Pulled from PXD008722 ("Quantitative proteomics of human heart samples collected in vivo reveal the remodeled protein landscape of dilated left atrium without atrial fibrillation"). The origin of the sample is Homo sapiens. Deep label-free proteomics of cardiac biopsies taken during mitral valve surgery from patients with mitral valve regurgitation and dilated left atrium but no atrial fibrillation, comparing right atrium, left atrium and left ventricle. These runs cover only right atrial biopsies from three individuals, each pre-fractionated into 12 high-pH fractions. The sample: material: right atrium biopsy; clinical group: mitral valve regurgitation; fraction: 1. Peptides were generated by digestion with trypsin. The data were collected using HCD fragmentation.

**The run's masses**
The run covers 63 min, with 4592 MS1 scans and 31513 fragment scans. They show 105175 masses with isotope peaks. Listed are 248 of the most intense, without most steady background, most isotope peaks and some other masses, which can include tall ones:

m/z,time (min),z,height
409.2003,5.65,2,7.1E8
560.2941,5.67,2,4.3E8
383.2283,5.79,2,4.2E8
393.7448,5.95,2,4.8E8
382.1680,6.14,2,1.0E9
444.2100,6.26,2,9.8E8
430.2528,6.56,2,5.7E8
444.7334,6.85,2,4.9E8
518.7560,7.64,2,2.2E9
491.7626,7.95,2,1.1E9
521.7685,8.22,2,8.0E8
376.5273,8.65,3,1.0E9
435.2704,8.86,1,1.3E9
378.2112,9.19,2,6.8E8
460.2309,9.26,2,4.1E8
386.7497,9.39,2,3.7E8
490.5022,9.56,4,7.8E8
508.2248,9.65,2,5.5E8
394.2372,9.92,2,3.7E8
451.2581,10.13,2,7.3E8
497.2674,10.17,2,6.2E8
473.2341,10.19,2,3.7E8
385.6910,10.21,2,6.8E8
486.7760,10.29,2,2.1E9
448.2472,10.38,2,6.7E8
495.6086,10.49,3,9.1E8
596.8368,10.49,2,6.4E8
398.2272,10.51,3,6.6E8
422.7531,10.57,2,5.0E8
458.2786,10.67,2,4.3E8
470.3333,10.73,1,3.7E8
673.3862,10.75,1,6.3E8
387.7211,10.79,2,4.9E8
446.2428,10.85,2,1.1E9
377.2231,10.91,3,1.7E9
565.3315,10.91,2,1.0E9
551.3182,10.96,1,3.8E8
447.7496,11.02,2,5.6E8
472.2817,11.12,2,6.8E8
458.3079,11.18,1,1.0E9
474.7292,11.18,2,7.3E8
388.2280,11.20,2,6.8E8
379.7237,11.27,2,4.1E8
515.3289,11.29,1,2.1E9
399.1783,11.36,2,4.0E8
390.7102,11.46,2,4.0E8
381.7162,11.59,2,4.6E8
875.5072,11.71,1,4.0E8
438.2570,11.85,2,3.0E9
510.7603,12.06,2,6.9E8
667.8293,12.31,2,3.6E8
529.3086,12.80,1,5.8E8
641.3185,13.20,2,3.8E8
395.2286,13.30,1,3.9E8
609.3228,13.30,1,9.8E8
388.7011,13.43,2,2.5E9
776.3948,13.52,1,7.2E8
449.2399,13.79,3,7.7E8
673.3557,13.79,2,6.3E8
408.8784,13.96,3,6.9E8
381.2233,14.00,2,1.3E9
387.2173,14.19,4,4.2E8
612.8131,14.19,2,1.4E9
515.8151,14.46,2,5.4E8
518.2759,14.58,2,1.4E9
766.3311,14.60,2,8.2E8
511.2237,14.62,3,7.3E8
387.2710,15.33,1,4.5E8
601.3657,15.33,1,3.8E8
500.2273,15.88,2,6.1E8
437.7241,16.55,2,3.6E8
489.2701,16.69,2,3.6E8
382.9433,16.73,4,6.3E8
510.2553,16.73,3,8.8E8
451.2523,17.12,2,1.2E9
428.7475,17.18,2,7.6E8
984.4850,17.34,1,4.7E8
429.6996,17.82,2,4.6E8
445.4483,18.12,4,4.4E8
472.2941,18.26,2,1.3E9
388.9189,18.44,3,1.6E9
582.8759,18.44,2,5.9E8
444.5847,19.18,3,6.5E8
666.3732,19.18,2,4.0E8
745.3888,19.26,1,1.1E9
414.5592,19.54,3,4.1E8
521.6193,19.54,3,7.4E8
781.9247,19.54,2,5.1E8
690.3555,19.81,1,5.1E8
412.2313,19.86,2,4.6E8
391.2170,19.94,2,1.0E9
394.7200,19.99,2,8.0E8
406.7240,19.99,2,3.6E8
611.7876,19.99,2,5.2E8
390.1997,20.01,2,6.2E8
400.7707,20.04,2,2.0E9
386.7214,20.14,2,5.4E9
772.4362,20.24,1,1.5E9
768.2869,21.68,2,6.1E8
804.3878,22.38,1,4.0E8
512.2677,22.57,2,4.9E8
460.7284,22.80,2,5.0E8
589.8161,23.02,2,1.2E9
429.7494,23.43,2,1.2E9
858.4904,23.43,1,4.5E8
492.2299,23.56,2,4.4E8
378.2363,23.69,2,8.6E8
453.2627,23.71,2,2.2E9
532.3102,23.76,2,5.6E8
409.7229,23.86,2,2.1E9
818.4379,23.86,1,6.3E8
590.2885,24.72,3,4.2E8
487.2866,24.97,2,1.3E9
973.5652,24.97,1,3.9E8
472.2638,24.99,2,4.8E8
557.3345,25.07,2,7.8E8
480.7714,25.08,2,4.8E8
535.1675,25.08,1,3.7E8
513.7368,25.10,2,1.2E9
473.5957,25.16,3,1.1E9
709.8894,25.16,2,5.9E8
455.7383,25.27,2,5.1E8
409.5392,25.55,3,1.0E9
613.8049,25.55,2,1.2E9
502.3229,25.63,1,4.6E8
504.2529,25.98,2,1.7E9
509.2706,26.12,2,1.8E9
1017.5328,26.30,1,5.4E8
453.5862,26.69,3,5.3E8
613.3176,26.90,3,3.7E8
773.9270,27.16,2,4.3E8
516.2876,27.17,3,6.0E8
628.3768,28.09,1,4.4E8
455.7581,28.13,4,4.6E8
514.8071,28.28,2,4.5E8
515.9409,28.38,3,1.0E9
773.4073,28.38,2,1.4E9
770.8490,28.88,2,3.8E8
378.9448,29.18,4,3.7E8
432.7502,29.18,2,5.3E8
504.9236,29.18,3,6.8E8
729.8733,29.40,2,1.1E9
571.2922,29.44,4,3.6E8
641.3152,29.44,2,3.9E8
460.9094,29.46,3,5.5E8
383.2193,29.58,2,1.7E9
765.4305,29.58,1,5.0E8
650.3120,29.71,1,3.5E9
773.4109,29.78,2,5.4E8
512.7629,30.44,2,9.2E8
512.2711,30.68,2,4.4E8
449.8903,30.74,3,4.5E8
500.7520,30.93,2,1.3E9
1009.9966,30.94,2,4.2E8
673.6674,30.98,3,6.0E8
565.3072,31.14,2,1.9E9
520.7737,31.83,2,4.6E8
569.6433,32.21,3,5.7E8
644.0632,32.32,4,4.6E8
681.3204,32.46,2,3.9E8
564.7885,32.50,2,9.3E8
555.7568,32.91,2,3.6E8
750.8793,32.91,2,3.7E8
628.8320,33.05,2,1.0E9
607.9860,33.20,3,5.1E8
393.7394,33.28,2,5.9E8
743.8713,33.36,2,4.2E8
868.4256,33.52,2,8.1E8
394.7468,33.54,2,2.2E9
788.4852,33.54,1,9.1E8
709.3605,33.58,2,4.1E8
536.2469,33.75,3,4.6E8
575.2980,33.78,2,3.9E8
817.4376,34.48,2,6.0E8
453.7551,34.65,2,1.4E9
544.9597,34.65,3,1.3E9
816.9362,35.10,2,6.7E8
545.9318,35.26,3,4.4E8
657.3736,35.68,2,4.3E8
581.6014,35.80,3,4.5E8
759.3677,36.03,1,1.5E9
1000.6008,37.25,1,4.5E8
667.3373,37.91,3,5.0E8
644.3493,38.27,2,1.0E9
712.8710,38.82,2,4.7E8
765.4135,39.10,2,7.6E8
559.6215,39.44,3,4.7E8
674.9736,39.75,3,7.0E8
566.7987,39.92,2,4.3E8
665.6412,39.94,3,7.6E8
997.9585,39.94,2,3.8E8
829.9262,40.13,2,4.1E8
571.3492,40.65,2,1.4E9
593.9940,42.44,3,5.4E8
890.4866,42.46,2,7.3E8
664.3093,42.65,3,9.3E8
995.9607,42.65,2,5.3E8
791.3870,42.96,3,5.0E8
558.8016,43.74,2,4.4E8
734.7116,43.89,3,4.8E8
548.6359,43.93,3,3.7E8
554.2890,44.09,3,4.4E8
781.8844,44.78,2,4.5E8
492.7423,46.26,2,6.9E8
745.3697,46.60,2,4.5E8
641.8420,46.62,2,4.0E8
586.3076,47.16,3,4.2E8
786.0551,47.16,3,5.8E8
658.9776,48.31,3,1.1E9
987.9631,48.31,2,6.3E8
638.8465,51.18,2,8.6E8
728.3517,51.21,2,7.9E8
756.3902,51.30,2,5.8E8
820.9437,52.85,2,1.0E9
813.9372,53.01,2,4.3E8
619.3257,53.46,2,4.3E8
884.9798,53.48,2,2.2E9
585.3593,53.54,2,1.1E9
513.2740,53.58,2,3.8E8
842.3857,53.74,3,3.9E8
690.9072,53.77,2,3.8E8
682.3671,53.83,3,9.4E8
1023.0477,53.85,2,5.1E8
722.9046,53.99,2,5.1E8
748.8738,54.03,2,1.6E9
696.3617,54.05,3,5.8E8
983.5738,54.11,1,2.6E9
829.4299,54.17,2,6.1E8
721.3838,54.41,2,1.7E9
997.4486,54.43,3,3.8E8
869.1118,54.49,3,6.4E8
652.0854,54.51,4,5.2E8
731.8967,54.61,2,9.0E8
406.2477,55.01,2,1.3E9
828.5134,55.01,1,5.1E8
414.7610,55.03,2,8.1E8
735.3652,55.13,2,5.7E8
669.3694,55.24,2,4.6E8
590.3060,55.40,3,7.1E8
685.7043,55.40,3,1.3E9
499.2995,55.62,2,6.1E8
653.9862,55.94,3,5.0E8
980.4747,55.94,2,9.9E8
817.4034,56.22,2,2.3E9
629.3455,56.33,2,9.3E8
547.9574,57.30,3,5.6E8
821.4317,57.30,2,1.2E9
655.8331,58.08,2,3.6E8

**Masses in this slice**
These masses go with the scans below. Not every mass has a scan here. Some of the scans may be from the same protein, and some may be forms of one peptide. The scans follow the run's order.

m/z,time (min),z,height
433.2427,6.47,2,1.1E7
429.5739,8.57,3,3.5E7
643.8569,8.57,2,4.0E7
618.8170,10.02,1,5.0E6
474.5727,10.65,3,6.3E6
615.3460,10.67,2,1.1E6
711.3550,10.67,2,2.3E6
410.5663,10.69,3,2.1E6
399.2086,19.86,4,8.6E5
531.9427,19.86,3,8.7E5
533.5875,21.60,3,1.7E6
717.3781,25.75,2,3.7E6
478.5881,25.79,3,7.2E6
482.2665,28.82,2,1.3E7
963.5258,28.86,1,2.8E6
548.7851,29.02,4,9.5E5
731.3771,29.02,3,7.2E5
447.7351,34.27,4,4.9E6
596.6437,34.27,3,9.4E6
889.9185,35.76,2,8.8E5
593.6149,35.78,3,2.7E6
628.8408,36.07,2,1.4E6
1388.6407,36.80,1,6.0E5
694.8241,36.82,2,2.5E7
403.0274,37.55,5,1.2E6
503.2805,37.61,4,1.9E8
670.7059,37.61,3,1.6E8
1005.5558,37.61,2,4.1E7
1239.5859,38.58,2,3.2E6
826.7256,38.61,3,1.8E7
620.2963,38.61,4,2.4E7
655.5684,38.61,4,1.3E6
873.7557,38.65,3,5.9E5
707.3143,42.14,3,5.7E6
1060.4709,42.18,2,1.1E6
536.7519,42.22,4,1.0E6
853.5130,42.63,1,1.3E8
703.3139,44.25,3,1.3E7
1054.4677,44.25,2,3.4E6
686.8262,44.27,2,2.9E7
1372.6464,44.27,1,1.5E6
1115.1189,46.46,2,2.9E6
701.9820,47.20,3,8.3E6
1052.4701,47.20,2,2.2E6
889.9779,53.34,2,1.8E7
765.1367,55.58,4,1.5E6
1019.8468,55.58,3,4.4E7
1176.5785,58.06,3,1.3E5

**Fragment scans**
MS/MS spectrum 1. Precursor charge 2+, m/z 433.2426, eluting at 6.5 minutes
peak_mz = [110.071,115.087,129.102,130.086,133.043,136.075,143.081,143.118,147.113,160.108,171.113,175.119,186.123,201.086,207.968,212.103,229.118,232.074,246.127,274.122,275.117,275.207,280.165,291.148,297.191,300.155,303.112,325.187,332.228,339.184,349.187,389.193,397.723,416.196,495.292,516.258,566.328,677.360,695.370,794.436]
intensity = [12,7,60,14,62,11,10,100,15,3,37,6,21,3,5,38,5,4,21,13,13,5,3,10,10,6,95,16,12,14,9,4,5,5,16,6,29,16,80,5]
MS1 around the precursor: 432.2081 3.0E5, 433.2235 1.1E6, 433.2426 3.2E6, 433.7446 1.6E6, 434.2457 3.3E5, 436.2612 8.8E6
Peptide: AVEAYGKK
Confidence: 0.99
Marked peaks: 129.102 is y(1)-18; 130.086 is y(1)-17; 136.075 is immonium Y; 143.118 is a(2); 147.113 is y(1); 171.113 is b(2); 186.123 is internal GK; 201.086 is internal EA; 229.118 is internal VE; 275.207 is y(2); 300.155 is b(3); 332.228 is y(3); 339.184 is y(6)-18^2; 349.187 is internal YGK; 397.723 is y(7)^2; 495.292 is y(4); 566.328 is y(5); 677.360 is y(6)-18; 695.370 is y(6); 794.436 is y(7)

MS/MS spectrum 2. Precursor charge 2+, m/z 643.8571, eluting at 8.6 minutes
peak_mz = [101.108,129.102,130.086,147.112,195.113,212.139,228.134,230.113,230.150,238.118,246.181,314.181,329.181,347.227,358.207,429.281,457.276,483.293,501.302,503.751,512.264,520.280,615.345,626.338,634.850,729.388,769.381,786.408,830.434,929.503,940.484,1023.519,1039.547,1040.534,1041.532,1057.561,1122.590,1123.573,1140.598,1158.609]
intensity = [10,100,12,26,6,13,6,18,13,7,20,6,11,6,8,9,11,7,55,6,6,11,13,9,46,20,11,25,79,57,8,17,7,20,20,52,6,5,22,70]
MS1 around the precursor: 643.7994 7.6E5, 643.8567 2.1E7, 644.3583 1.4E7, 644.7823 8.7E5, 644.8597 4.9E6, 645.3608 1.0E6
Peptide: KTQVTNNPGTVK
Confidence: 0.99
Marked peaks: 101.108 is a(1); 129.102 is y(1)-18; 130.086 is y(1)-17; 147.112 is y(1); 212.139 is b(2)-18; 228.134 is internal QV; 230.113 is internal TQ; 230.150 is b(2); 246.181 is y(2); 329.181 is internal TQV; 347.227 is y(3); 358.207 is b(3); 429.281 is a(4); 457.276 is b(4); 483.293 is y(5)-18; 501.302 is y(5); 512.264 is b(10)-18^2; 520.280 is y(10)-18^2; 615.345 is y(6); 634.850 is p-18^2; 729.388 is y(7); 769.381 is b(7)-17; 786.408 is b(7); 830.434 is y(8); 929.503 is y(9); 940.484 is b(9); 1023.519 is b(10)-18; 1039.547 is y(10)-18; 1040.534 is y(10)-17; 1041.532 is b(10); 1057.561 is y(10); 1122.590 is b(11)-18; 1123.573 is b(11)-17; 1140.598 is b(11); 1158.609 is y(11)

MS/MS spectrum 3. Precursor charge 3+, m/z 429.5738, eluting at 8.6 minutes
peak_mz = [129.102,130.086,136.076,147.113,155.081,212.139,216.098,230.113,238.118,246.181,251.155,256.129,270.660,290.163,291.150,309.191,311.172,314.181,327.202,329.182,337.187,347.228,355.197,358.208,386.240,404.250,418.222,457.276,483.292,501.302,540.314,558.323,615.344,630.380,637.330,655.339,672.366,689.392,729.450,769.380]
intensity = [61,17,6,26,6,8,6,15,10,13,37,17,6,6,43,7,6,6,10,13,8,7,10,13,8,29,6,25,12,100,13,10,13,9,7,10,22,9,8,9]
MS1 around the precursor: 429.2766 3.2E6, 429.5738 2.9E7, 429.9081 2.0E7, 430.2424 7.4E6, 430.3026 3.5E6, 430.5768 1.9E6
The same neutral mass as scan 2, at another charge and at about the same time. Shared peaks include scan 2's b(3), b(4), y(1), y(2), y(3), y(5) and y(6).
Peptide: KTQVTNNPGTVK
Confidence: 0.99
Marked peaks: 129.102 is y(1)-18; 130.086 is y(1)-17; 147.113 is y(1); 155.081 is internal PG; 212.139 is b(2)-18; 216.098 is internal TN; 230.113 is internal TQ; 238.118 is internal PGT-18; 246.181 is y(2); 251.155 is y(5)^2; 256.129 is internal PGT; 270.660 is b(5)-18^2; 311.172 is internal TQV-18; 329.182 is internal TQV; 347.228 is y(3); 355.197 is internal PGTV; 358.208 is b(3); 386.240 is y(4)-18; 404.250 is y(4); 457.276 is b(4); 483.292 is y(5)-18; 501.302 is y(5); 540.314 is b(5)-18; 558.323 is b(5); 615.344 is y(6); 655.339 is b(6)-17; 672.366 is b(6); 769.380 is b(7)-17

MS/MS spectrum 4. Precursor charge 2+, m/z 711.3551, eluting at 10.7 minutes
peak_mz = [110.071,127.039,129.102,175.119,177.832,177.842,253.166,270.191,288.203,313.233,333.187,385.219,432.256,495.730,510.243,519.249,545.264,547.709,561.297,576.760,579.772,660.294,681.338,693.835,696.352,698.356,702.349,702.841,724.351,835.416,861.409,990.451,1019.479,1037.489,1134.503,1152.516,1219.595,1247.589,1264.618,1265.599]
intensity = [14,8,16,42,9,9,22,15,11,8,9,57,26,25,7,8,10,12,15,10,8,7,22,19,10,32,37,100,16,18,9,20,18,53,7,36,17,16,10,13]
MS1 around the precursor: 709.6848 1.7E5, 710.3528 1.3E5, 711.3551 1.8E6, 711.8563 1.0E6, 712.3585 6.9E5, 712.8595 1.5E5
Peptide: LRDW[Oxidation]HHEVSAR
Confidence: 0.90
Marked peaks: 110.071 is immonium H; 175.119 is y(1); 253.166 is b(2)-17; 270.191 is b(2); 333.187 is y(3); 385.219 is b(3); 432.256 is y(4); 495.730 is b(7)^2; 510.243 is y(8)-18^2; 519.249 is y(8)^2; 545.264 is b(8)^2; 561.297 is y(5); 576.760 is y(9)^2; 579.772 is b(9)-18^2; 696.352 is a(5); 698.356 is y(6); 702.349 is p-18^2; 702.841 is p-17^2; 724.351 is b(5); 835.416 is y(7); 861.409 is b(6); 990.451 is b(7); 1019.479 is y(8)-18; 1037.489 is y(8); 1134.503 is y(9)-18; 1152.516 is y(9); 1219.595 is a(10); 1247.589 is b(10)

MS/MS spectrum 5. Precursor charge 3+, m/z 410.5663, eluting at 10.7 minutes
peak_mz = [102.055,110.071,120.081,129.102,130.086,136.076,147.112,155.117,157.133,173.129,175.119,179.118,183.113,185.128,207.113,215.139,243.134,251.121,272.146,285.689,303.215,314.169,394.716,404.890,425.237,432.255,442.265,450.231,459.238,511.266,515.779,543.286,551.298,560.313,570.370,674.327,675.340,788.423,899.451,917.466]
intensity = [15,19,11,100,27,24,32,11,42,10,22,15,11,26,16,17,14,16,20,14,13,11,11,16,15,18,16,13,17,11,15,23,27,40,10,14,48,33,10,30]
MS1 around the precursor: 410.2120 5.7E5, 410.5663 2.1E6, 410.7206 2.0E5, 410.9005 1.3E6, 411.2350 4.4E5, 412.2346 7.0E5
Peptide: KALELDQERK
Confidence: 0.99
Marked peaks: 102.055 is immonium E; 129.102 is y(1)-18; 130.086 is y(1)-17; 147.112 is y(1); 157.133 is internal AL-28; 183.113 is b(2)-17; 185.128 is internal AL; 215.139 is internal LE-28; 243.134 is internal LE; 272.146 is y(4)-17^2; 303.215 is y(2); 314.169 is internal ALE; 394.716 is y(6)^2; 404.890 is p-17^3; 425.237 is b(4)-17; 432.255 is y(3); 442.265 is b(4); 450.231 is y(7)-18^2; 459.238 is y(7)^2; 515.779 is y(8)^2; 543.286 is y(4)-17; 551.298 is y(9)^2; 560.313 is y(4); 675.340 is y(5); 788.423 is y(6); 899.451 is y(7)-18; 917.466 is y(7)

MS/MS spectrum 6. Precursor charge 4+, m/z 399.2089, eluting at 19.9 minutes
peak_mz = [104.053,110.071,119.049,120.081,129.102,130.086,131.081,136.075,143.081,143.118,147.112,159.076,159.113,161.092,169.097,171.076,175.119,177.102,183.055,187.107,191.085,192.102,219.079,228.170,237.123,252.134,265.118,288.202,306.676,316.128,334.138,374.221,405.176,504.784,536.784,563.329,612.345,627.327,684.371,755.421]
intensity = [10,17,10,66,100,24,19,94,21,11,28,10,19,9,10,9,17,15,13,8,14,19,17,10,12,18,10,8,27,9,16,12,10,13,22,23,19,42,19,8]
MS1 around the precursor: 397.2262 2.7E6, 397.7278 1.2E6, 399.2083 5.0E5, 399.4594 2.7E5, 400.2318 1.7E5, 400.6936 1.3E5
Peptide: YTSAVSMVKPHM[Oxidation]VK
Confidence: 0.90
Marked peaks: 104.053 is immonium M; 110.071 is immonium H; 129.102 is y(1)-18; 130.086 is y(1)-17; 136.075 is immonium Y; 147.112 is y(1); 228.170 is y(2)-18; 237.123 is a(2); 265.118 is b(2); 334.138 is b(3)-18; 405.176 is b(4)-18; 504.784 is y(9)-64^2; 536.784 is y(9)^2; 563.329 is y(5)-64; 627.327 is y(5); 755.421 is y(6)

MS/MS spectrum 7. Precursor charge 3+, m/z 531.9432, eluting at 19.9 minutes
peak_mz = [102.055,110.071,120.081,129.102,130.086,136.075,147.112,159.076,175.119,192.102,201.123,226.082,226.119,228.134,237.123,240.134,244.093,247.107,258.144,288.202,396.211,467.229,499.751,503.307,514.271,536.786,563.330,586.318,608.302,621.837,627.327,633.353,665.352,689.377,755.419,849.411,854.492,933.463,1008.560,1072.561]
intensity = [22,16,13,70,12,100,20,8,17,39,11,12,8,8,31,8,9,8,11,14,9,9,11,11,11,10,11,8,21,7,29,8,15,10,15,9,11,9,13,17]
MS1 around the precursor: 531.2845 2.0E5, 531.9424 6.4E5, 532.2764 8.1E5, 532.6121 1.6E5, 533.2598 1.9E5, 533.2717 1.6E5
Same neutral mass as scan 6, at another charge and at about the same time. Shared peaks include that scan's y(1), y(5), y(6) and y(9)^2.
Peptide: YTSAVSMVKPHM[Oxidation]VK
Confidence: 0.99
Marked peaks: 110.071 is immonium H; 129.102 is y(1)-18; 130.086 is y(1)-17; 136.075 is immonium Y; 147.112 is y(1); 159.076 is internal SA; 237.123 is a(2); 240.134 is internal SAV-18; 247.107 is b(2)-18; 258.144 is internal SAV; 536.786 is y(9)^2; 563.330 is y(5)-64; 586.318 is y(10)^2; 621.837 is y(11)^2; 627.327 is y(5); 633.353 is y(12)-64^2; 665.352 is y(12)^2; 755.419 is y(6); 854.492 is y(7); 1008.560 is y(9)-64; 1072.561 is y(9)

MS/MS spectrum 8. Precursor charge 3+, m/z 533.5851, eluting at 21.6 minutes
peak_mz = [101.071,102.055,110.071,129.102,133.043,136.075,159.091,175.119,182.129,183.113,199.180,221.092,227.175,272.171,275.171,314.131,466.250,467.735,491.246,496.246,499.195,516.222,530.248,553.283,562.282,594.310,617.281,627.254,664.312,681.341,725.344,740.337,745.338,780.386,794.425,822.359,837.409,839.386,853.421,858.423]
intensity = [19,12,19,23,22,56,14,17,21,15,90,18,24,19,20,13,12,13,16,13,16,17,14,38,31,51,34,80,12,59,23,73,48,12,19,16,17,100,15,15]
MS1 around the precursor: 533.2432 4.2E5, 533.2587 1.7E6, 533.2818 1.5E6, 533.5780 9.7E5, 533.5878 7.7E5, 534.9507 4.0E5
Peptide: [Gln->pyro-Glu]-QVC[Carbamidomethyl]EQLIQSHM[Oxidation]AR
Confidence: 0.90
Marked peaks: 101.071 is immonium Q; 102.055 is immonium E; 110.071 is immonium H; 133.043 is immonium C(cam); 175.119 is y(1); 183.113 is a(2); 466.250 is y(4)-64; 530.248 is y(4); 553.283 is y(5)-64; 617.281 is y(5); 681.341 is y(6)-64; 745.338 is y(6); 794.425 is y(7)-64; 858.423 is y(7)

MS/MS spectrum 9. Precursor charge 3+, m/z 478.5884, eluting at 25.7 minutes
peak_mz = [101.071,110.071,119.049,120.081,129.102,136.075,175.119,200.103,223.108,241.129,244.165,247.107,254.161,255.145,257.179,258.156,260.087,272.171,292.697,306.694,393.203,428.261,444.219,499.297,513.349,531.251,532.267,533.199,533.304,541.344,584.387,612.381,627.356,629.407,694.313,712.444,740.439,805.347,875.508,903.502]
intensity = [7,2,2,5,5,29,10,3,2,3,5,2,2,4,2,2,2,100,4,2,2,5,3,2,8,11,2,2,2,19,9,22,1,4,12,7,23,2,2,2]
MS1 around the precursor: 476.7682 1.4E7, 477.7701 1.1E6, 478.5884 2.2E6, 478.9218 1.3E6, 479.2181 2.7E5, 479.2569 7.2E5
Peptide: TRIGLAQYSGDPR
Confidence: 0.99
Marked peaks: 101.071 is immonium Q; 136.075 is immonium Y; 175.119 is y(1); 200.103 is internal AQ; 241.129 is b(2)-17; 254.161 is y(2)-18; 255.145 is y(2)-17; 258.156 is b(2); 260.087 is internal SGD; 272.171 is y(2); 306.694 is b(6)^2; 428.261 is b(4); 444.219 is y(4); 513.349 is a(5); 531.251 is y(5); 541.344 is b(5); 584.387 is a(6); 612.381 is b(6); 694.313 is y(6); 712.444 is a(7); 740.439 is b(7); 805.347 is y(7)-17; 875.508 is a(8); 903.502 is b(8)

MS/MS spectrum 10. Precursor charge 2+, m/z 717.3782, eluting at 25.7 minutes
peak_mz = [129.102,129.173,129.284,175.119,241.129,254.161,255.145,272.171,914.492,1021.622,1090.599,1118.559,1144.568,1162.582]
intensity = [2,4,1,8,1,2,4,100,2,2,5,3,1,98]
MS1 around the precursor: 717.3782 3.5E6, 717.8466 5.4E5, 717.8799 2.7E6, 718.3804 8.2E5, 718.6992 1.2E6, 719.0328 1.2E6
Peptide: TRIGLAQYSGDPR
Confidence: 0.60
Marked peaks: 175.119 is y(1); 241.129 is b(2)-17; 254.161 is y(2)-18; 255.145 is y(2)-17; 272.171 is y(2); 1144.568 is b(11)-18; 1162.582 is b(11)

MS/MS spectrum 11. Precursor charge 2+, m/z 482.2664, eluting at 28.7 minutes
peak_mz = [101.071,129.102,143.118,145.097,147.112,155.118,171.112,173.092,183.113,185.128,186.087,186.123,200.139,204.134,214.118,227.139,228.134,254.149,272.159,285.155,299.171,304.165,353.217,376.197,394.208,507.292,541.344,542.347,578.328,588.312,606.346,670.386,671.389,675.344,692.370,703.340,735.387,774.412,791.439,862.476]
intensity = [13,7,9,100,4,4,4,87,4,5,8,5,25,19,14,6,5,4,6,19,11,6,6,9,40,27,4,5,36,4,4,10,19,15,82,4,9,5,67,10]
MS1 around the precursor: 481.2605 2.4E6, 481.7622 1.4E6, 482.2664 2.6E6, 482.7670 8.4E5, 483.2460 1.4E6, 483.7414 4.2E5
Peptide: TAVNALW[Trp->Kynurenin]GK
Confidence: 0.90
Marked peaks: 129.102 is y(1)-18; 143.118 is internal AV-28; 145.097 is a(2); 147.112 is y(1); 171.112 is internal AV; 173.092 is b(2); 185.128 is internal AL; 186.087 is internal NA; 186.123 is y(2)-18; 204.134 is y(2); 214.118 is internal VN; 254.149 is y(4)^2; 272.159 is b(3); 285.155 is internal AVN; 299.171 is internal NAL; 304.165 is internal LW[Trp->Kynurenin]; 376.197 is y(3)-18; 394.208 is y(3); 507.292 is y(4); 578.328 is y(5); 675.344 is y(6)-17; 692.370 is y(6); 774.412 is y(7)-17; 791.439 is y(7); 862.476 is y(8)

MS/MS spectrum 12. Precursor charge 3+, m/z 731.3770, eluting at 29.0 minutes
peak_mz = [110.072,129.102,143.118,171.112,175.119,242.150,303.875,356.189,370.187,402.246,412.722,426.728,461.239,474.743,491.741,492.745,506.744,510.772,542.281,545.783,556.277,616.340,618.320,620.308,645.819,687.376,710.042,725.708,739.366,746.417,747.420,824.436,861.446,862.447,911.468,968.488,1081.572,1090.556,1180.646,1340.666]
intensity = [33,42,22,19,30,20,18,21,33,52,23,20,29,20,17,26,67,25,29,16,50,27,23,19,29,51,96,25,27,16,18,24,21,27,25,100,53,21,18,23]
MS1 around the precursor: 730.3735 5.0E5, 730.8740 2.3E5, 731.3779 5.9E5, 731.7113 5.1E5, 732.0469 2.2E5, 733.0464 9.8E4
Peptide: RINM[Oxidation]AHLC[Carbamidomethyl]VIGSHAVN[Deamidated]GVAR
Confidence: 0.95
Marked peaks: 110.072 is immonium H; 143.118 is internal IG-28; 171.112 is internal IG; 175.119 is y(1); 370.187 is b(6)^2; 402.246 is y(4); 412.722 is y(8)^2; 426.728 is b(7)^2; 506.744 is b(8)^2; 556.277 is b(9)^2; 616.340 is y(6); 687.376 is y(7); 710.042 is p-64^3; 739.366 is b(6); 824.436 is y(8); 911.468 is y(9); 968.488 is y(10); 1081.572 is y(11); 1180.646 is y(12); 1340.666 is y(13)

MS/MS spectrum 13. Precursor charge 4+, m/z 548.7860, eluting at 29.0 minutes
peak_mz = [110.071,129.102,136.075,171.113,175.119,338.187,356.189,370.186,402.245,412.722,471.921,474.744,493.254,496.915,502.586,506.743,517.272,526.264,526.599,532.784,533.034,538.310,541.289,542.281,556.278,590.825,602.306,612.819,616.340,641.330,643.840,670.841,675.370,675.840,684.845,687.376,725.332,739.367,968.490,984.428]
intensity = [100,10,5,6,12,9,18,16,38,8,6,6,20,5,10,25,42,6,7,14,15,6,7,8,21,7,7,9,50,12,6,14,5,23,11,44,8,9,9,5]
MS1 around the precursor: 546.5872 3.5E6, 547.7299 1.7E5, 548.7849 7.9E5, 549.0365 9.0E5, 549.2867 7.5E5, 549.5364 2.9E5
Same neutral mass as scan 12, at another charge and at about the same time. The peaks in common include scan 12's b(8)^2, b(9)^2, y(1), y(4), y(6), y(7), y(8)^2 and y(10).
Peptide: RINM[Oxidation]AHLC[Carbamidomethyl]VIGSHAVN[Deamidated]GVAR
Confidence: 0.98
Marked peaks: 110.071 is immonium H; 171.113 is internal IG; 175.119 is y(1); 370.186 is b(6)^2; 402.245 is y(4); 412.722 is y(8)^2; 502.586 is b(13)^3; 506.743 is b(8)^2; 517.272 is y(5); 526.264 is b(14)^3; 526.599 is b(14)^3 iso1; 532.784 is p-64^4; 533.034 is p-64^4 iso1; 538.310 is b(5)-64; 541.289 is y(11)^2; 556.278 is b(9)^2; 590.825 is y(12)^2; 602.306 is b(5); 612.819 is b(10)^2; 616.340 is y(6); 641.330 is b(11)^2; 670.841 is y(13)^2; 675.370 is b(6)-64; 675.840 is b(12)-18^2; 684.845 is b(12)^2; 687.376 is y(7); 739.367 is b(6); 968.490 is y(10)

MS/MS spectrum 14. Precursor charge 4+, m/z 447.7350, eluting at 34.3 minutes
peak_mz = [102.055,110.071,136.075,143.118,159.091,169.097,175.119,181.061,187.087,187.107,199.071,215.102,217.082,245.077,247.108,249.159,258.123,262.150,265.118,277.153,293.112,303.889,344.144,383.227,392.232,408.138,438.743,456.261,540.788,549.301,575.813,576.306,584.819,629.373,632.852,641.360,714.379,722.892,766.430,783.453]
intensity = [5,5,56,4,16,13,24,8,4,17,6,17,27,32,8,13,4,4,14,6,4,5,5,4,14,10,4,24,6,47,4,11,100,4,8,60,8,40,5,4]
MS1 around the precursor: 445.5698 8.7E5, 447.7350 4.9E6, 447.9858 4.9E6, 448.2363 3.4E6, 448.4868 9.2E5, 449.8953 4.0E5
Peptide: VDEYLAWQHTTLRR
Confidence: 0.99
Marked peaks: 102.055 is immonium E; 110.071 is immonium H; 136.075 is immonium Y; 159.091 is immonium W; 175.119 is y(1); 187.107 is a(2); 215.102 is b(2); 217.082 is internal DE-28; 245.077 is internal DE; 249.159 is internal YL-28; 258.123 is internal AW; 265.118 is internal EY-28; 277.153 is internal YL; 293.112 is internal EY; 344.144 is b(3); 383.227 is y(6)-18^2; 392.232 is y(6)^2; 408.138 is internal DEY; 456.261 is y(7)^2; 540.788 is y(8)-17^2; 549.301 is y(8)^2; 575.813 is y(9)-18^2; 576.306 is y(9)-17^2; 584.819 is y(9)^2; 629.373 is y(5)-17; 632.852 is y(10)-17^2; 641.360 is y(10)^2; 714.379 is y(11)-17^2; 722.892 is y(11)^2; 766.430 is y(6)-17; 783.453 is y(6)

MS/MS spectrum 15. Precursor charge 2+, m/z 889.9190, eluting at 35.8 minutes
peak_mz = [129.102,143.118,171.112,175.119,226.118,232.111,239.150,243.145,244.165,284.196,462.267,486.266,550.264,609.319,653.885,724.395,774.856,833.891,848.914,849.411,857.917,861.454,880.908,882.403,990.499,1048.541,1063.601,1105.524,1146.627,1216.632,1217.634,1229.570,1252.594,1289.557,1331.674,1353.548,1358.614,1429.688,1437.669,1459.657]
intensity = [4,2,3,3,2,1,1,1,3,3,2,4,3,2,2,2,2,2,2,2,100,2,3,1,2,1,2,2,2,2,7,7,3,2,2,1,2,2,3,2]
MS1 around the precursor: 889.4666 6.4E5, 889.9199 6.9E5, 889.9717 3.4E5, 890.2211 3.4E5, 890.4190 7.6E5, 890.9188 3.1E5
Peptide: VRGLPWSC[Carbamidomethyl]SADEVM[Oxidation]R
Confidence: 0.90
Marked peaks: 175.119 is y(1); 239.150 is b(2)-17; 486.266 is y(4)-64; 550.264 is y(4); 857.917 is p-64^2; 880.908 is p-18^2; 1229.570 is b(11); 1289.557 is y(11)-64; 1353.548 is y(11); 1358.614 is b(12); 1459.657 is y(13)-64
Likely also present: ITQGQFDEHYVLSSR, charge 2, m/z 890.44; its peaks: 462.267 is y(4); 724.395 is y(6); 861.454 is y(7); 990.499 is y(8); 1105.524 is y(9); 1252.594 is y(10); 1437.669 is y(12)

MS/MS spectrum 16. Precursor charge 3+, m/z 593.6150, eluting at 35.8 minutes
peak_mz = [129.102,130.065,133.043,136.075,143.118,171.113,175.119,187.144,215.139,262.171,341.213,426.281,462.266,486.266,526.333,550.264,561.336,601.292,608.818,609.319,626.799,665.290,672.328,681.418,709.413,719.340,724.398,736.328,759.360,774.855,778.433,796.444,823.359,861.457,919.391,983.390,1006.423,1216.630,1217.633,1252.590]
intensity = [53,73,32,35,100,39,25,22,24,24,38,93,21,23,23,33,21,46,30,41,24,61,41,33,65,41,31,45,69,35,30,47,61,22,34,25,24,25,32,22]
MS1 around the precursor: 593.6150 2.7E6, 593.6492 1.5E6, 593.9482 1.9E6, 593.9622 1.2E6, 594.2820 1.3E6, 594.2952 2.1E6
Peptide: VRGLPWSC[Carbamidomethyl]SADEVM[Oxidation]R
Confidence: 0.99
Marked peaks: 133.043 is immonium C(cam); 175.119 is y(1); 262.171 is b(5)^2; 426.281 is b(4); 486.266 is y(4)-64; 550.264 is y(4); 601.292 is y(5)-64; 665.290 is y(5); 672.328 is y(6)-64; 681.418 is a(6); 709.413 is b(6); 736.328 is y(6); 759.360 is y(7)-64; 778.433 is b(7)-18; 796.444 is b(7); 823.359 is y(7); 919.391 is y(8)-64; 983.390 is y(8); 1006.423 is y(9)-64
Likely also present: ITQGQFDEHYVLSSR, charge 3, m/z 593.96; its peaks: 215.139 is b(2); 462.266 is y(4); 561.336 is y(5); 724.398 is y(6); 861.457 is y(7); 1252.590 is y(10)

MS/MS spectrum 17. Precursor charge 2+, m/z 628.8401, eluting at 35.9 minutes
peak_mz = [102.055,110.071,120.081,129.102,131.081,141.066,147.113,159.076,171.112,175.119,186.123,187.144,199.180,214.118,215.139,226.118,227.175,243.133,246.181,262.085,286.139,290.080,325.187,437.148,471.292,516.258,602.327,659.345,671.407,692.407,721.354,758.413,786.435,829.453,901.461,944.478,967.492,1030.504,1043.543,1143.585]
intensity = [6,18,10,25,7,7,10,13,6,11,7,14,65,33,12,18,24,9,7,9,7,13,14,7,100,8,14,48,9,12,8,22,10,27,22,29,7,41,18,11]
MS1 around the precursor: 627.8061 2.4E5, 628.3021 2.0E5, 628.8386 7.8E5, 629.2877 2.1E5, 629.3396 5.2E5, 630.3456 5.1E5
Peptide: ILEDN[Deamidated]SIPQVK
Confidence: 0.99
Marked peaks: 102.055 is immonium E; 129.102 is y(1)-18; 147.113 is y(1); 199.180 is a(2); 215.139 is internal LE-28; 226.118 is internal PQ; 227.175 is b(2); 243.133 is internal LE; 246.181 is y(2); 325.187 is internal PQV; 471.292 is y(4); 671.407 is y(6); 786.435 is y(7); 901.461 is y(8); 1030.504 is y(9); 1143.585 is y(10)

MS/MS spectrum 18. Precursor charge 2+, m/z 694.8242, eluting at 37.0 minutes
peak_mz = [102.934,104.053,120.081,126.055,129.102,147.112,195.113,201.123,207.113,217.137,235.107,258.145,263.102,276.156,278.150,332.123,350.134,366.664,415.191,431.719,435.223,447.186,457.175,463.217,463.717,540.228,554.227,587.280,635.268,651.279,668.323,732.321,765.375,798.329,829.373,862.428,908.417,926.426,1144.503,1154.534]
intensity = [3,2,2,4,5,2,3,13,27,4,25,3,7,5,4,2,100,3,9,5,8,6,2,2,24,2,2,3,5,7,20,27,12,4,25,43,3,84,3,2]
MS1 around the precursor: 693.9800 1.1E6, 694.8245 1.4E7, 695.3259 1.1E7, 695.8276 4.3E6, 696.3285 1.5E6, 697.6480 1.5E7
Peptide: SFDIPPPPM[Oxidation]DEK
Confidence: 0.99
Marked peaks: 104.053 is immonium M; 120.081 is immonium F; 129.102 is y(1)-18; 147.112 is y(1); 195.113 is internal PP; 207.113 is a(2); 235.107 is b(2); 258.145 is y(2)-18; 263.102 is internal FD; 276.156 is y(2); 332.123 is b(3)-18; 350.134 is b(3); 366.664 is y(6)^2; 415.191 is y(7)^2; 431.719 is y(8)-64^2; 435.223 is a(4); 457.175 is internal PPM[Oxidation]D; 463.217 is b(4); 463.717 is y(8)^2; 554.227 is internal PPPM[Oxidation]D; 635.268 is y(5); 651.279 is internal PPPPM[Oxidation]D; 668.323 is y(6)-64; 732.321 is y(6); 765.375 is y(7)-64; 829.373 is y(7); 862.428 is y(8)-64; 908.417 is y(8)-18; 926.426 is y(8); 1154.534 is y(10)

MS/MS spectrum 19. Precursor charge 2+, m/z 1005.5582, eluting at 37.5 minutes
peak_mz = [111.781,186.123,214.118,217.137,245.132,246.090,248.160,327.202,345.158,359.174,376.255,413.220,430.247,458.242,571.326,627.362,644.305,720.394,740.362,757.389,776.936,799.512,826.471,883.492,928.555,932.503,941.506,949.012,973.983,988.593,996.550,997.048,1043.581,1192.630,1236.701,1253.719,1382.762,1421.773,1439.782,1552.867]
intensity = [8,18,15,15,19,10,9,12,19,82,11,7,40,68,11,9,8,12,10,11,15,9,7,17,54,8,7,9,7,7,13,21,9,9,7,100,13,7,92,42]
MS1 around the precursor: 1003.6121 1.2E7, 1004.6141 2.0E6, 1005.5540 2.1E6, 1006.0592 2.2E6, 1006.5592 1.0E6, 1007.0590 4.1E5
Peptide: IMNVIGEPIDERGPIKTK
Confidence: 0.99
Marked peaks: 186.123 is internal NV-28; 214.118 is internal NV; 217.137 is a(2); 245.132 is b(2); 246.090 is internal MN; 248.160 is y(2); 327.202 is internal NVI; 345.158 is internal MNV; 359.174 is b(3); 376.255 is y(3); 430.247 is a(4); 458.242 is b(4); 571.326 is b(5); 627.362 is y(11)^2; 720.394 is y(13)^2; 740.362 is b(7)-17; 757.389 is b(7); 776.936 is y(14)^2; 799.512 is y(7); 826.471 is y(15)^2; 883.492 is y(16)^2; 928.555 is y(8); 932.503 is b(17)^2; 949.012 is y(17)^2; 996.550 is p-18^2; 997.048 is p-17^2; 1043.581 is y(9); 1236.701 is y(11)-17; 1253.719 is y(11); 1382.762 is y(12); 1421.773 is y(13)-18; 1439.782 is y(13); 1552.867 is y(14)

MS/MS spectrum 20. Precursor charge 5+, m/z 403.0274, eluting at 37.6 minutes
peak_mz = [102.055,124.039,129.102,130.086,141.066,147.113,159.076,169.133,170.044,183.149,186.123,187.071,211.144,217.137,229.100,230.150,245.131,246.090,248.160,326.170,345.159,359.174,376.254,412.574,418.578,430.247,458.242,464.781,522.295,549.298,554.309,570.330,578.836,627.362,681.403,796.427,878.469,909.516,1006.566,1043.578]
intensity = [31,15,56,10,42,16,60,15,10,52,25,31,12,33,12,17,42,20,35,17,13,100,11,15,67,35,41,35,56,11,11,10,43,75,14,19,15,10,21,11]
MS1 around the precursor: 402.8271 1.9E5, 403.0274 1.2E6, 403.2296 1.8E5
Peptide: IMNVIGEPIDERGPIKTK picked at isotope +1
Confidence: 0.99
Marked peaks: 102.055 is immonium E; 129.102 is y(1)-18; 130.086 is y(1)-17; 147.113 is y(1); 159.076 is internal GE-28; 183.149 is internal PI-28; 187.071 is internal GE; 211.144 is internal PI; 217.137 is a(2); 230.150 is y(2)-18; 245.131 is b(2); 246.090 is internal MN; 248.160 is y(2); 326.170 is internal PID; 345.159 is internal MNV; 359.174 is b(3); 376.254 is y(3); 418.578 is y(11)^3; 430.247 is a(4); 458.242 is b(4); 464.781 is y(8)^2; 522.295 is y(9)^2; 578.836 is y(10)^2; 627.362 is y(11)^2; 1043.578 is y(9)

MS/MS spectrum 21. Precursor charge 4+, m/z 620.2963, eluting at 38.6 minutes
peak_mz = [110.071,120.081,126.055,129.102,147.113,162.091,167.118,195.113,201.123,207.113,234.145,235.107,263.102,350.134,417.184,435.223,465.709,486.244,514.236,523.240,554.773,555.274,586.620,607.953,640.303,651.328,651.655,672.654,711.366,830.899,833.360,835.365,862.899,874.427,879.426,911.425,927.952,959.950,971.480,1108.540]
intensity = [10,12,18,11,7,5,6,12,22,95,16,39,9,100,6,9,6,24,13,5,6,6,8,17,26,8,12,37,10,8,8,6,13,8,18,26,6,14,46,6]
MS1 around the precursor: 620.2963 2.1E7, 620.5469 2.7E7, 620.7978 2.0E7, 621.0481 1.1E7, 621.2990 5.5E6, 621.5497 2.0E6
Relative to scan 18, this peptide measures about 1089.52 Da heavier. Shared peaks include scan 18's b(2), b(3) and y(1). Moved by the same mass, divided by the ion's charge: scan 18's y(6)^2 to 911.425 (y(15)^2 here), y(7)^2 to 959.950 (y(16)^2 here).
Peptide: SFDIPPPPM[Oxidation]DEKHPYYNSISK
Confidence: 0.99
Marked peaks: 110.071 is immonium H; 120.081 is immonium F; 129.102 is y(1)-18; 147.113 is y(1); 167.118 is internal PP-28; 195.113 is internal PP; 201.123 is internal SI; 207.113 is a(2); 234.145 is y(2); 235.107 is b(2); 263.102 is internal FD; 350.134 is b(3); 486.244 is y(8)^2; 554.773 is y(9)^2; 555.274 is y(9)^2 iso1; 607.953 is y(15)^3; 640.303 is y(16)^3; 672.654 is y(17)^3; 711.366 is y(6); 830.899 is y(14)-64^2; 862.899 is y(14)^2; 874.427 is y(7); 879.426 is y(15)-64^2; 911.425 is y(15)^2; 927.952 is y(16)-64^2; 959.950 is y(16)^2; 971.480 is y(8); 1108.540 is y(9)

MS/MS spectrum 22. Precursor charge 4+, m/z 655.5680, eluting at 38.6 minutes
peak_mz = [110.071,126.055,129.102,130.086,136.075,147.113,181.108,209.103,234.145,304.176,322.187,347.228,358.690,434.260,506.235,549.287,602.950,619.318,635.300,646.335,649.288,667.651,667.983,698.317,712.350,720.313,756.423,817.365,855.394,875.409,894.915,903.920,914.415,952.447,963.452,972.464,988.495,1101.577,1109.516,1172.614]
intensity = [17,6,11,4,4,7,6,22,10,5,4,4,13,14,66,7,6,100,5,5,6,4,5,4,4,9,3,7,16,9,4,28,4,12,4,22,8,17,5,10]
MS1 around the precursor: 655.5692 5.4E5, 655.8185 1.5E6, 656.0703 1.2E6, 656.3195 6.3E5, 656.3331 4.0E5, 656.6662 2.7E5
Peptide: RSFDIPPPPMDEKHPYYN[Deamidated]SISK
Confidence: 0.99
Marked peaks: 110.071 is immonium H; 129.102 is y(1)-18; 130.086 is y(1)-17; 136.075 is immonium Y; 147.113 is y(1); 234.145 is y(2); 347.228 is y(3); 358.690 is b(6)^2; 434.260 is y(4); 506.235 is b(4); 549.287 is y(5); 602.950 is y(15)^3; 619.318 is b(5); 635.300 is y(16)^3; 667.651 is y(17)^3; 667.983 is y(17)^3 iso1; 698.317 is internal PPMDEK; 712.350 is y(6); 855.394 is y(14)^2; 875.409 is y(7); 894.915 is y(15)-18^2; 903.920 is y(15)^2; 952.447 is y(16)^2; 972.464 is y(8); 1109.516 is y(9)

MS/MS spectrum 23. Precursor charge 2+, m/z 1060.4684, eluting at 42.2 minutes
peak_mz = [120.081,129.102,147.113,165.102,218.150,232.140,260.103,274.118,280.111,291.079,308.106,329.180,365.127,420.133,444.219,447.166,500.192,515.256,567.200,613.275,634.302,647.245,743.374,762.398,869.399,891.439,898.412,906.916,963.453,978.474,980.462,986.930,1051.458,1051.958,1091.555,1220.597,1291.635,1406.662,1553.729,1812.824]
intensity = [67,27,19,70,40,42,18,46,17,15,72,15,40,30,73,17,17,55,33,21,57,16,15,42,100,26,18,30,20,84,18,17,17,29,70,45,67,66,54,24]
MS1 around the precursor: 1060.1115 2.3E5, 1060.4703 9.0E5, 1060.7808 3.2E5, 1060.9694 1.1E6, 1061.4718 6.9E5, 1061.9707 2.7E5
Peptide: FC[Carbamidomethyl]GW[Oxidation]FDAELSEKGTEEAK
Confidence: 0.90
Marked peaks: 120.081 is immonium F; 129.102 is y(1)-18; 147.113 is y(1); 218.150 is y(2); 260.103 is internal GW[Oxidation]; 280.111 is a(2); 308.106 is b(2); 329.180 is y(3)-18; 365.127 is b(3); 420.133 is internal C[Carbamidomethyl]GW[Oxidation]; 567.200 is b(4); 634.302 is y(6); 762.398 is y(7); 869.399 is y(15)-18^2; 891.439 is y(8); 906.916 is y(16)^2; 978.474 is y(9); 986.930 is y(17)^2; 1051.458 is p-18^2; 1051.958 is p-17^2; 1091.555 is y(10); 1220.597 is y(11); 1291.635 is y(12); 1406.662 is y(13); 1553.729 is y(14); 1812.824 is y(16)

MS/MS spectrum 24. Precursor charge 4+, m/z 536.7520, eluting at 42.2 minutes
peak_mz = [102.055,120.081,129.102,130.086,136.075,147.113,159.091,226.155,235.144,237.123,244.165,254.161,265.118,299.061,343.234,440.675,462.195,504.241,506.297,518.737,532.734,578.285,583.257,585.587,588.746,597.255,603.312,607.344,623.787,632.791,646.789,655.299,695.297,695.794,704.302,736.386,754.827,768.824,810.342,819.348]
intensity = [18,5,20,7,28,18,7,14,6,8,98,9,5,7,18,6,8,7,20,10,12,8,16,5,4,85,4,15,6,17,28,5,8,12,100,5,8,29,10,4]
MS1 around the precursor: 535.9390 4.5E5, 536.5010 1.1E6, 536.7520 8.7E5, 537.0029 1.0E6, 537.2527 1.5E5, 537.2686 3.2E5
Peptide: ESM[Oxidation]C[Carbamidomethyl]STPAFPVSPETPYVK picked at isotope +1
Confidence: 0.50
Marked peaks: 102.055 is a(1); 120.081 is immonium F; 129.102 is y(1)-18; 130.086 is y(1)-17; 136.075 is immonium Y; 147.113 is y(1); 504.241 is y(18)^4; 506.297 is y(4); 607.344 is y(5); 736.386 is y(6)

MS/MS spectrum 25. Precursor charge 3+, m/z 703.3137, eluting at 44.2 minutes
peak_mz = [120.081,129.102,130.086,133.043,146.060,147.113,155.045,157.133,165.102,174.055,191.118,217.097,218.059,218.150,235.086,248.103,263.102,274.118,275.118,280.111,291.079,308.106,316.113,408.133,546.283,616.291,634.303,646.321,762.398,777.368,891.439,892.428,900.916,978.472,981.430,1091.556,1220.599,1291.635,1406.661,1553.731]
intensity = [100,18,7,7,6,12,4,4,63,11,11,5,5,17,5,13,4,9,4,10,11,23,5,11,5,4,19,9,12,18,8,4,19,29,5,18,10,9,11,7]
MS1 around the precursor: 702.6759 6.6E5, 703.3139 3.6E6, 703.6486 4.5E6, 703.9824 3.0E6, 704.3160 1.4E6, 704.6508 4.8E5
Against scan 23, this peptide measures about 12.00 Da lighter. Recurring here: that scan's y(7), y(8), y(9), y(10), y(11), y(12), y(13) and y(14). Moved by the same mass, divided by the ion's charge: scan 23's y(16)^2 to 900.916.
Peptide: FC[Carbamidomethyl]GW[Trp->Kynurenin]FDAELSEKGTEEAK
Confidence: 0.90
Marked peaks: 120.081 is immonium F; 129.102 is y(1)-18; 130.086 is y(1)-17; 133.043 is immonium C(cam); 147.113 is y(1); 218.059 is internal C[Carbamidomethyl]G; 218.150 is y(2); 248.103 is internal GW[Trp->Kynurenin]; 263.102 is internal FD; 280.111 is a(2); 308.106 is b(2); 316.113 is internal DAE; 408.133 is internal C[Carbamidomethyl]GW[Trp->Kynurenin]; 546.283 is y(10)^2; 616.291 is y(6)-18; 634.303 is y(6); 646.321 is y(12)^2; 762.398 is y(7); 777.368 is y(14)^2; 891.439 is y(8); 900.916 is y(16)^2; 978.472 is y(9); 1091.556 is y(10); 1220.599 is y(11); 1291.635 is y(12); 1406.661 is y(13); 1553.731 is y(14)

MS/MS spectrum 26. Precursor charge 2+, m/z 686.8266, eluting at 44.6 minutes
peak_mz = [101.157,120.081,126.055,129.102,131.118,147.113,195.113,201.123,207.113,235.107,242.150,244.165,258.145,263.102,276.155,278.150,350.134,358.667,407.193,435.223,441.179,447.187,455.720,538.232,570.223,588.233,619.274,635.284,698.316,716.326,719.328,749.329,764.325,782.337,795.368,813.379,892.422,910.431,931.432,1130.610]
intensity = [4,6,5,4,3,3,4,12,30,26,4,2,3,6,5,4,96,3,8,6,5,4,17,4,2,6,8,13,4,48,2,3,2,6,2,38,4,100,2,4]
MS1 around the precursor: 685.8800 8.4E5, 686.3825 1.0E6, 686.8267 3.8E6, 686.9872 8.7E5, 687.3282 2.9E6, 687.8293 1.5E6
Against scan 18, this peptide measures about 16.00 Da lighter. Shared peaks include that scan's b(2), b(3), y(1) and y(2). Moved by the same mass, divided by the ion's charge: that scan's y(5) to 619.274, y(6) to 716.326, y(6)^2 to 358.667, y(7) to 813.379, y(7)^2 to 407.193.
Peptide: SFDIPPPPMDEK
Confidence: 0.99
Marked peaks: 120.081 is immonium F; 129.102 is y(1)-18; 147.113 is y(1); 195.113 is internal PP; 207.113 is a(2); 235.107 is b(2); 258.145 is y(2)-18; 263.102 is internal FD; 276.155 is y(2); 350.134 is b(3); 358.667 is y(6)^2; 407.193 is y(7)^2; 441.179 is internal PPMD; 455.720 is y(8)^2; 538.232 is internal PPPMD; 570.223 is internal PPMDE; 619.274 is y(5); 635.284 is internal PPPPMD; 698.316 is y(6)-18; 716.326 is y(6); 795.368 is y(7)-18; 813.379 is y(7); 892.422 is y(8)-18; 910.431 is y(8)

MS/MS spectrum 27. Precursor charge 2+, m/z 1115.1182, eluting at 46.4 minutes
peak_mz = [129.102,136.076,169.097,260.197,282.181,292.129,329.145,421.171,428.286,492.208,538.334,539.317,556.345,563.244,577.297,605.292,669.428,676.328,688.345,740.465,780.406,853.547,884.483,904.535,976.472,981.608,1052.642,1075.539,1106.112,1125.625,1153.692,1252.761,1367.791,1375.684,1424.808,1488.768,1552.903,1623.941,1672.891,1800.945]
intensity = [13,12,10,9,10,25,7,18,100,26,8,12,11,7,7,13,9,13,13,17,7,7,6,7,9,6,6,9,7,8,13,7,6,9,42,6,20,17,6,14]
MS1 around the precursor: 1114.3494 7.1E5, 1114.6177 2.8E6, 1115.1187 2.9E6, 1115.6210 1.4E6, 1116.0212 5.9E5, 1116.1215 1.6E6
Peptide: no confident match

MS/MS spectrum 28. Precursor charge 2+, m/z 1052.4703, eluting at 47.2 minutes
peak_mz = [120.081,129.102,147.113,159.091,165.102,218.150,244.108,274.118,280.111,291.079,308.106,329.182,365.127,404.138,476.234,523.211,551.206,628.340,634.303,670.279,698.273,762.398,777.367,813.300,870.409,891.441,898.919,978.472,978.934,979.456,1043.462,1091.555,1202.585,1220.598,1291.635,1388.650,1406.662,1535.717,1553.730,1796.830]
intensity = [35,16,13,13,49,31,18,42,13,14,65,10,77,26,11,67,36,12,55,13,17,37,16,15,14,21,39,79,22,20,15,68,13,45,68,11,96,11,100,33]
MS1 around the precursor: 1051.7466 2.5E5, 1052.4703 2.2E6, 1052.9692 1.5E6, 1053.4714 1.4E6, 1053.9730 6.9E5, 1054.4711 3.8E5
Against scan 25, the neutral mass is about 3.99 Da lighter. The peaks in common include scan 25's y(8), y(9), y(10), y(11), y(12), y(13), y(14) and y(14)^2. Shifted by that mass, divided by the ion's charge: scan 25's y(16)^2 to 898.919.
Peptide: FC[Carbamidomethyl]GWFDAELSEKGTEEAK
Confidence: 0.99
Marked peaks: 120.081 is immonium F; 129.102 is y(1)-18; 147.113 is y(1); 159.091 is immonium W; 218.150 is y(2); 244.108 is internal GW; 280.111 is a(2); 308.106 is b(2); 329.182 is y(3)-18; 365.127 is b(3); 404.138 is internal C[Carbamidomethyl]GW; 476.234 is y(4); 523.211 is a(4); 551.206 is b(4); 634.303 is y(6); 670.279 is a(5); 698.273 is b(5); 762.398 is y(7); 777.367 is y(14)^2; 813.300 is b(6); 870.409 is y(15)^2; 891.441 is y(8); 898.919 is y(16)^2; 978.472 is y(9); 978.934 is y(17)^2; 1043.462 is p-18^2; 1091.555 is y(10); 1202.585 is y(11)-18; 1220.598 is y(11); 1291.635 is y(12); 1388.650 is y(13)-18; 1406.662 is y(13); 1535.717 is y(14)-18; 1553.730 is y(14); 1796.830 is y(16)

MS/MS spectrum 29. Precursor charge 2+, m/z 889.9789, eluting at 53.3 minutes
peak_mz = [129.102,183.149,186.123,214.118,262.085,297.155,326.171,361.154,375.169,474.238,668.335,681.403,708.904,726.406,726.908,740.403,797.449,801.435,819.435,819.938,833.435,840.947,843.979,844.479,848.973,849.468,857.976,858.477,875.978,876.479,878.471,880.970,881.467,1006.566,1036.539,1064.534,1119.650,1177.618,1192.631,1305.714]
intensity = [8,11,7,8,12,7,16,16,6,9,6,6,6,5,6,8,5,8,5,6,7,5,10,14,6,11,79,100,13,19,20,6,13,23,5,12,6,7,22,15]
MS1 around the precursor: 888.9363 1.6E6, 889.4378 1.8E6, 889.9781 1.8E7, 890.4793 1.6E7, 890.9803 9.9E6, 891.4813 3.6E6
Peptide: IM[Oxidation]NVIGEPIDE[Dehydrated]RGPIK
Confidence: 0.25
Competing matches: IM[Oxidation]NVIGEPID[Dehydrated]ERGPIK (prob. 0.10)
Too few site-determining ions to place the modification firmly.
Marked peaks for the first candidate: 129.102 is y(1)-18; 375.169 is b(3); 474.238 is b(4); 681.403 is y(6); 801.435 is y(15)-64^2; 833.435 is y(15)^2; 857.976 is p-64^2; 858.477 is p-64^2 iso1; 880.970 is p-18^2; 881.467 is p-17^2; 1006.566 is y(9); 1192.631 is y(11); 1305.714 is y(12)

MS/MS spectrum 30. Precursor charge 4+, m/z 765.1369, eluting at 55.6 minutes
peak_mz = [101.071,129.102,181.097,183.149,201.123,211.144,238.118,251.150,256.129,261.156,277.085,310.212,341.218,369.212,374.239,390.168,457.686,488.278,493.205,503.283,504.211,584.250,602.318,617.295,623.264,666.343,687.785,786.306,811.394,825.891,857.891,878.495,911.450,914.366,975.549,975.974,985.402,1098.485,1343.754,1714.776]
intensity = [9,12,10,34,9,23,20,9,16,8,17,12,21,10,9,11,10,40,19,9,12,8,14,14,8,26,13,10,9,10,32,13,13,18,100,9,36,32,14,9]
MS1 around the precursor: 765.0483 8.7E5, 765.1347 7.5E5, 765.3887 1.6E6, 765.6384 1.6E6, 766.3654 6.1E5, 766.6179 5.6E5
Peptide: HLEGM[Oxidation]SDQAIM[Oxidation]ELNLPTGIPIVYELNK
Confidence: 0.99
Marked peaks: 101.071 is immonium Q; 129.102 is y(1)-18; 183.149 is internal LP-28; 211.144 is internal LP; 238.118 is internal PTG-18; 251.150 is b(2); 256.129 is internal PTG; 261.156 is y(2); 277.085 is internal M[Oxidation]E; 310.212 is internal PIV; 341.218 is internal LNL; 369.212 is internal LPTG; 374.239 is y(3); 390.168 is internal IM[Oxidation]E; 457.686 is b(8)^2; 488.278 is y(8)^2; 493.205 is b(9)^2; 503.283 is y(4); 504.211 is internal M[Oxidation]ELN; 584.250 is b(5); 602.318 is internal PIVYE; 623.264 is b(11)^2; 666.343 is y(5); 687.785 is b(12)^2; 786.306 is b(7); 857.891 is b(15)^2; 878.495 is y(7); 914.366 is b(8); 975.549 is y(8); 985.402 is b(9); 1098.485 is b(10); 1343.754 is y(12); 1714.776 is b(15)

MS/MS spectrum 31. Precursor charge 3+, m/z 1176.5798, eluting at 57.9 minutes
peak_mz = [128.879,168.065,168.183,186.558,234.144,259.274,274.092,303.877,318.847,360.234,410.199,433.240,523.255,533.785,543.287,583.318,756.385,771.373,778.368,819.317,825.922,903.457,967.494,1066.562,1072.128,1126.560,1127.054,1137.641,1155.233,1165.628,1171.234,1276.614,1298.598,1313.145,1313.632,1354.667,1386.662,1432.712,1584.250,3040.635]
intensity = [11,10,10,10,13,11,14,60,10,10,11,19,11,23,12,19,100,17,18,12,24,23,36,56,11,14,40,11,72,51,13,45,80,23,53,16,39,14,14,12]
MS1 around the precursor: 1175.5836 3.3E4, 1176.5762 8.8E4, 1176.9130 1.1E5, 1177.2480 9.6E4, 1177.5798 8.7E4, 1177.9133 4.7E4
Peptide: SAIRDNNPVVVLENELM[Oxidation]YGVPFEFPPEAQSK, carrying a sodium ion in place of a proton (+21.982 Da) at an undetermined site
Confidence: 0.40
Marked peaks: 234.144 is y(2); 433.240 is y(4); 533.785 is b(10)^2; 543.287 is b(5); 583.318 is b(11)^2; 756.385 is y(7); 771.373 is b(7); 903.457 is y(8); 967.494 is b(9); 1066.562 is b(10); 1126.560 is b(20)^2; 1137.641 is a(11); 1155.233 is p-64^3; 1165.628 is b(11); 1276.614 is y(11); 1313.145 is b(23)^2; 1386.662 is b(24)^2; 1432.712 is y(13)

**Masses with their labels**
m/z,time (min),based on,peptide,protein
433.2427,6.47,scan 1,AVEAYGKK,SGCD
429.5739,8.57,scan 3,KTQVTNNPGTVK,PDLIM5
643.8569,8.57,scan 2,KTQVTNNPGTVK,PDLIM5
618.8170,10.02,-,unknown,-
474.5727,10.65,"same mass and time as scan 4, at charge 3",LRDW[Oxidation]HHEVSAR,PDLIM5 (or a close relative)
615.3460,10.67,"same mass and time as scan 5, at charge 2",KALELDQERK,RDX
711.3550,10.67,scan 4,LRDW[Oxidation]HHEVSAR,PDLIM5 (or a close relative)
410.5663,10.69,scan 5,KALELDQERK,RDX
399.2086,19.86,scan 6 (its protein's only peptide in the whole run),YTSAVSMVKPHM[Oxidation]VK,COQ10A (rests on one peptide)
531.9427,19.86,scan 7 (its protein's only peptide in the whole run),YTSAVSMVKPHM[Oxidation]VK,COQ10A (rests on one peptide)
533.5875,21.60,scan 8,[Gln->pyro-Glu]-QVC[Carbamidomethyl]EQLIQSHM[Oxidation]AR,COL14A1
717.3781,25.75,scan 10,TRIGLAQYSGDPR (uncertain),"COL14A1, if the peptide is right"
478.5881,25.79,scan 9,TRIGLAQYSGDPR,COL14A1
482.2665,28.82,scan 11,TAVNALW[Trp->Kynurenin]GK,HBD (or a close relative)
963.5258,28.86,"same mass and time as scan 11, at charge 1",TAVNALW[Trp->Kynurenin]GK,HBD (or a close relative)
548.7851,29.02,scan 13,RINM[Oxidation]AHLC[Carbamidomethyl]VIGSHAVN[Deamidated]GVAR,PYGB
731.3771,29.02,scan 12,RINM[Oxidation]AHLC[Carbamidomethyl]VIGSHAVN[Deamidated]GVAR,PYGB
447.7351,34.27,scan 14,VDEYLAWQHTTLRR,GSTT1
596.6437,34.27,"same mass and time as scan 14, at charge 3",VDEYLAWQHTTLRR,GSTT1
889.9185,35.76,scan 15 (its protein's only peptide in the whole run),VRGLPWSC[Carbamidomethyl]SADEVM[Oxidation]R,HNRNPH2 (rests on one peptide)
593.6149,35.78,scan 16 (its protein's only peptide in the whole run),VRGLPWSC[Carbamidomethyl]SADEVM[Oxidation]R,HNRNPH2 (rests on one peptide)
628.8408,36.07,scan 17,ILEDN[Deamidated]SIPQVK,PDHB
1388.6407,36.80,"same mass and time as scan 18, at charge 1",SFDIPPPPM[Oxidation]DEK,PGAM2
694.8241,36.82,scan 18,SFDIPPPPM[Oxidation]DEK,PGAM2
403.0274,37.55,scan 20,IMNVIGEPIDERGPIKTK picked at isotope +1,ATP5F1B
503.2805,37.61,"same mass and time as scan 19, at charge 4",IMNVIGEPIDERGPIKTK,ATP5F1B
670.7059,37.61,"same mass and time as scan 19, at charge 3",IMNVIGEPIDERGPIKTK,ATP5F1B
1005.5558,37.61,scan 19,IMNVIGEPIDERGPIKTK,ATP5F1B
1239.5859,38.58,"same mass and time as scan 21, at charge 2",SFDIPPPPM[Oxidation]DEKHPYYNSISK,PGAM2
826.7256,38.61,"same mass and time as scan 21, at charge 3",SFDIPPPPM[Oxidation]DEKHPYYNSISK,PGAM2
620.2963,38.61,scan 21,SFDIPPPPM[Oxidation]DEKHPYYNSISK,PGAM2
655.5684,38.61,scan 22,RSFDIPPPPMDEKHPYYN[Deamidated]SISK,PGAM2
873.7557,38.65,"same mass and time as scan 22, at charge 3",RSFDIPPPPMDEKHPYYN[Deamidated]SISK,PGAM2
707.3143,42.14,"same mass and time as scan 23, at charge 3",FC[Carbamidomethyl]GW[Oxidation]FDAELSEKGTEEAK,PGAM2
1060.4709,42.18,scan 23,FC[Carbamidomethyl]GW[Oxidation]FDAELSEKGTEEAK,PGAM2
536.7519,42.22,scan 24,ESM[Oxidation]C[Carbamidomethyl]STPAFPVSPETPYVK picked at isotope +1 (uncertain),"TNS3, if the peptide is right"
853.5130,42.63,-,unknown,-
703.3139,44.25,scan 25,FC[Carbamidomethyl]GW[Trp->Kynurenin]FDAELSEKGTEEAK,PGAM2
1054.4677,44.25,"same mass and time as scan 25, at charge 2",FC[Carbamidomethyl]GW[Trp->Kynurenin]FDAELSEKGTEEAK,PGAM2
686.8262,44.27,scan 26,SFDIPPPPMDEK,PGAM2
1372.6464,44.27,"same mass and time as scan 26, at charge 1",SFDIPPPPMDEK,PGAM2
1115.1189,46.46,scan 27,unknown,-
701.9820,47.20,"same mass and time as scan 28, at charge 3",FC[Carbamidomethyl]GWFDAELSEKGTEEAK,PGAM2
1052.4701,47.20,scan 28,FC[Carbamidomethyl]GWFDAELSEKGTEEAK,PGAM2
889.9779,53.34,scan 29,IM[Oxidation]NVIGEPIDE[Dehydrated]RGPIK (only a guess),"ATP5F1B, if the peptide is right"
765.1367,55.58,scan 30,HLEGM[Oxidation]SDQAIM[Oxidation]ELNLPTGIPIVYELNK,PGAM2
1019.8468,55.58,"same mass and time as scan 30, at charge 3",HLEGM[Oxidation]SDQAIM[Oxidation]ELNLPTGIPIVYELNK,PGAM2
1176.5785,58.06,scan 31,"SAIRDNNPVVVLENELM[Oxidation]YGVPFEFPPEAQSK, carrying a sodium ion in place of a proton (+21.982 Da) at an undetermined site (only a guess)","PDHB, if the peptide is right"

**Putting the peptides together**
- Scans 2, 3 and 4: 2 peptides of Isoform 3 of PDZ and LIM domain protein 5 (PDLIM5, Q96HC4-3). These scans cover residues 98-109 and 199-209 of its 214 residues. 1 of the peptides could also come from a close relative.
- Scans 8 and 9: 2 peptides of Collagen alpha-1(XIV) chain (COL14A1, Q05707). These scans cover residues 195-207 and 1622-1634 of its 1796 residues. Scan 10 may belong here too.
- Scans 18, 21, 22, 23, 25, 26, 28 and 30: 5 peptides of Phosphoglycerate mutase 2 (PGAM2, P15259). These scans cover residues 22-39, 117-138 and 196-222 of its 253 residues.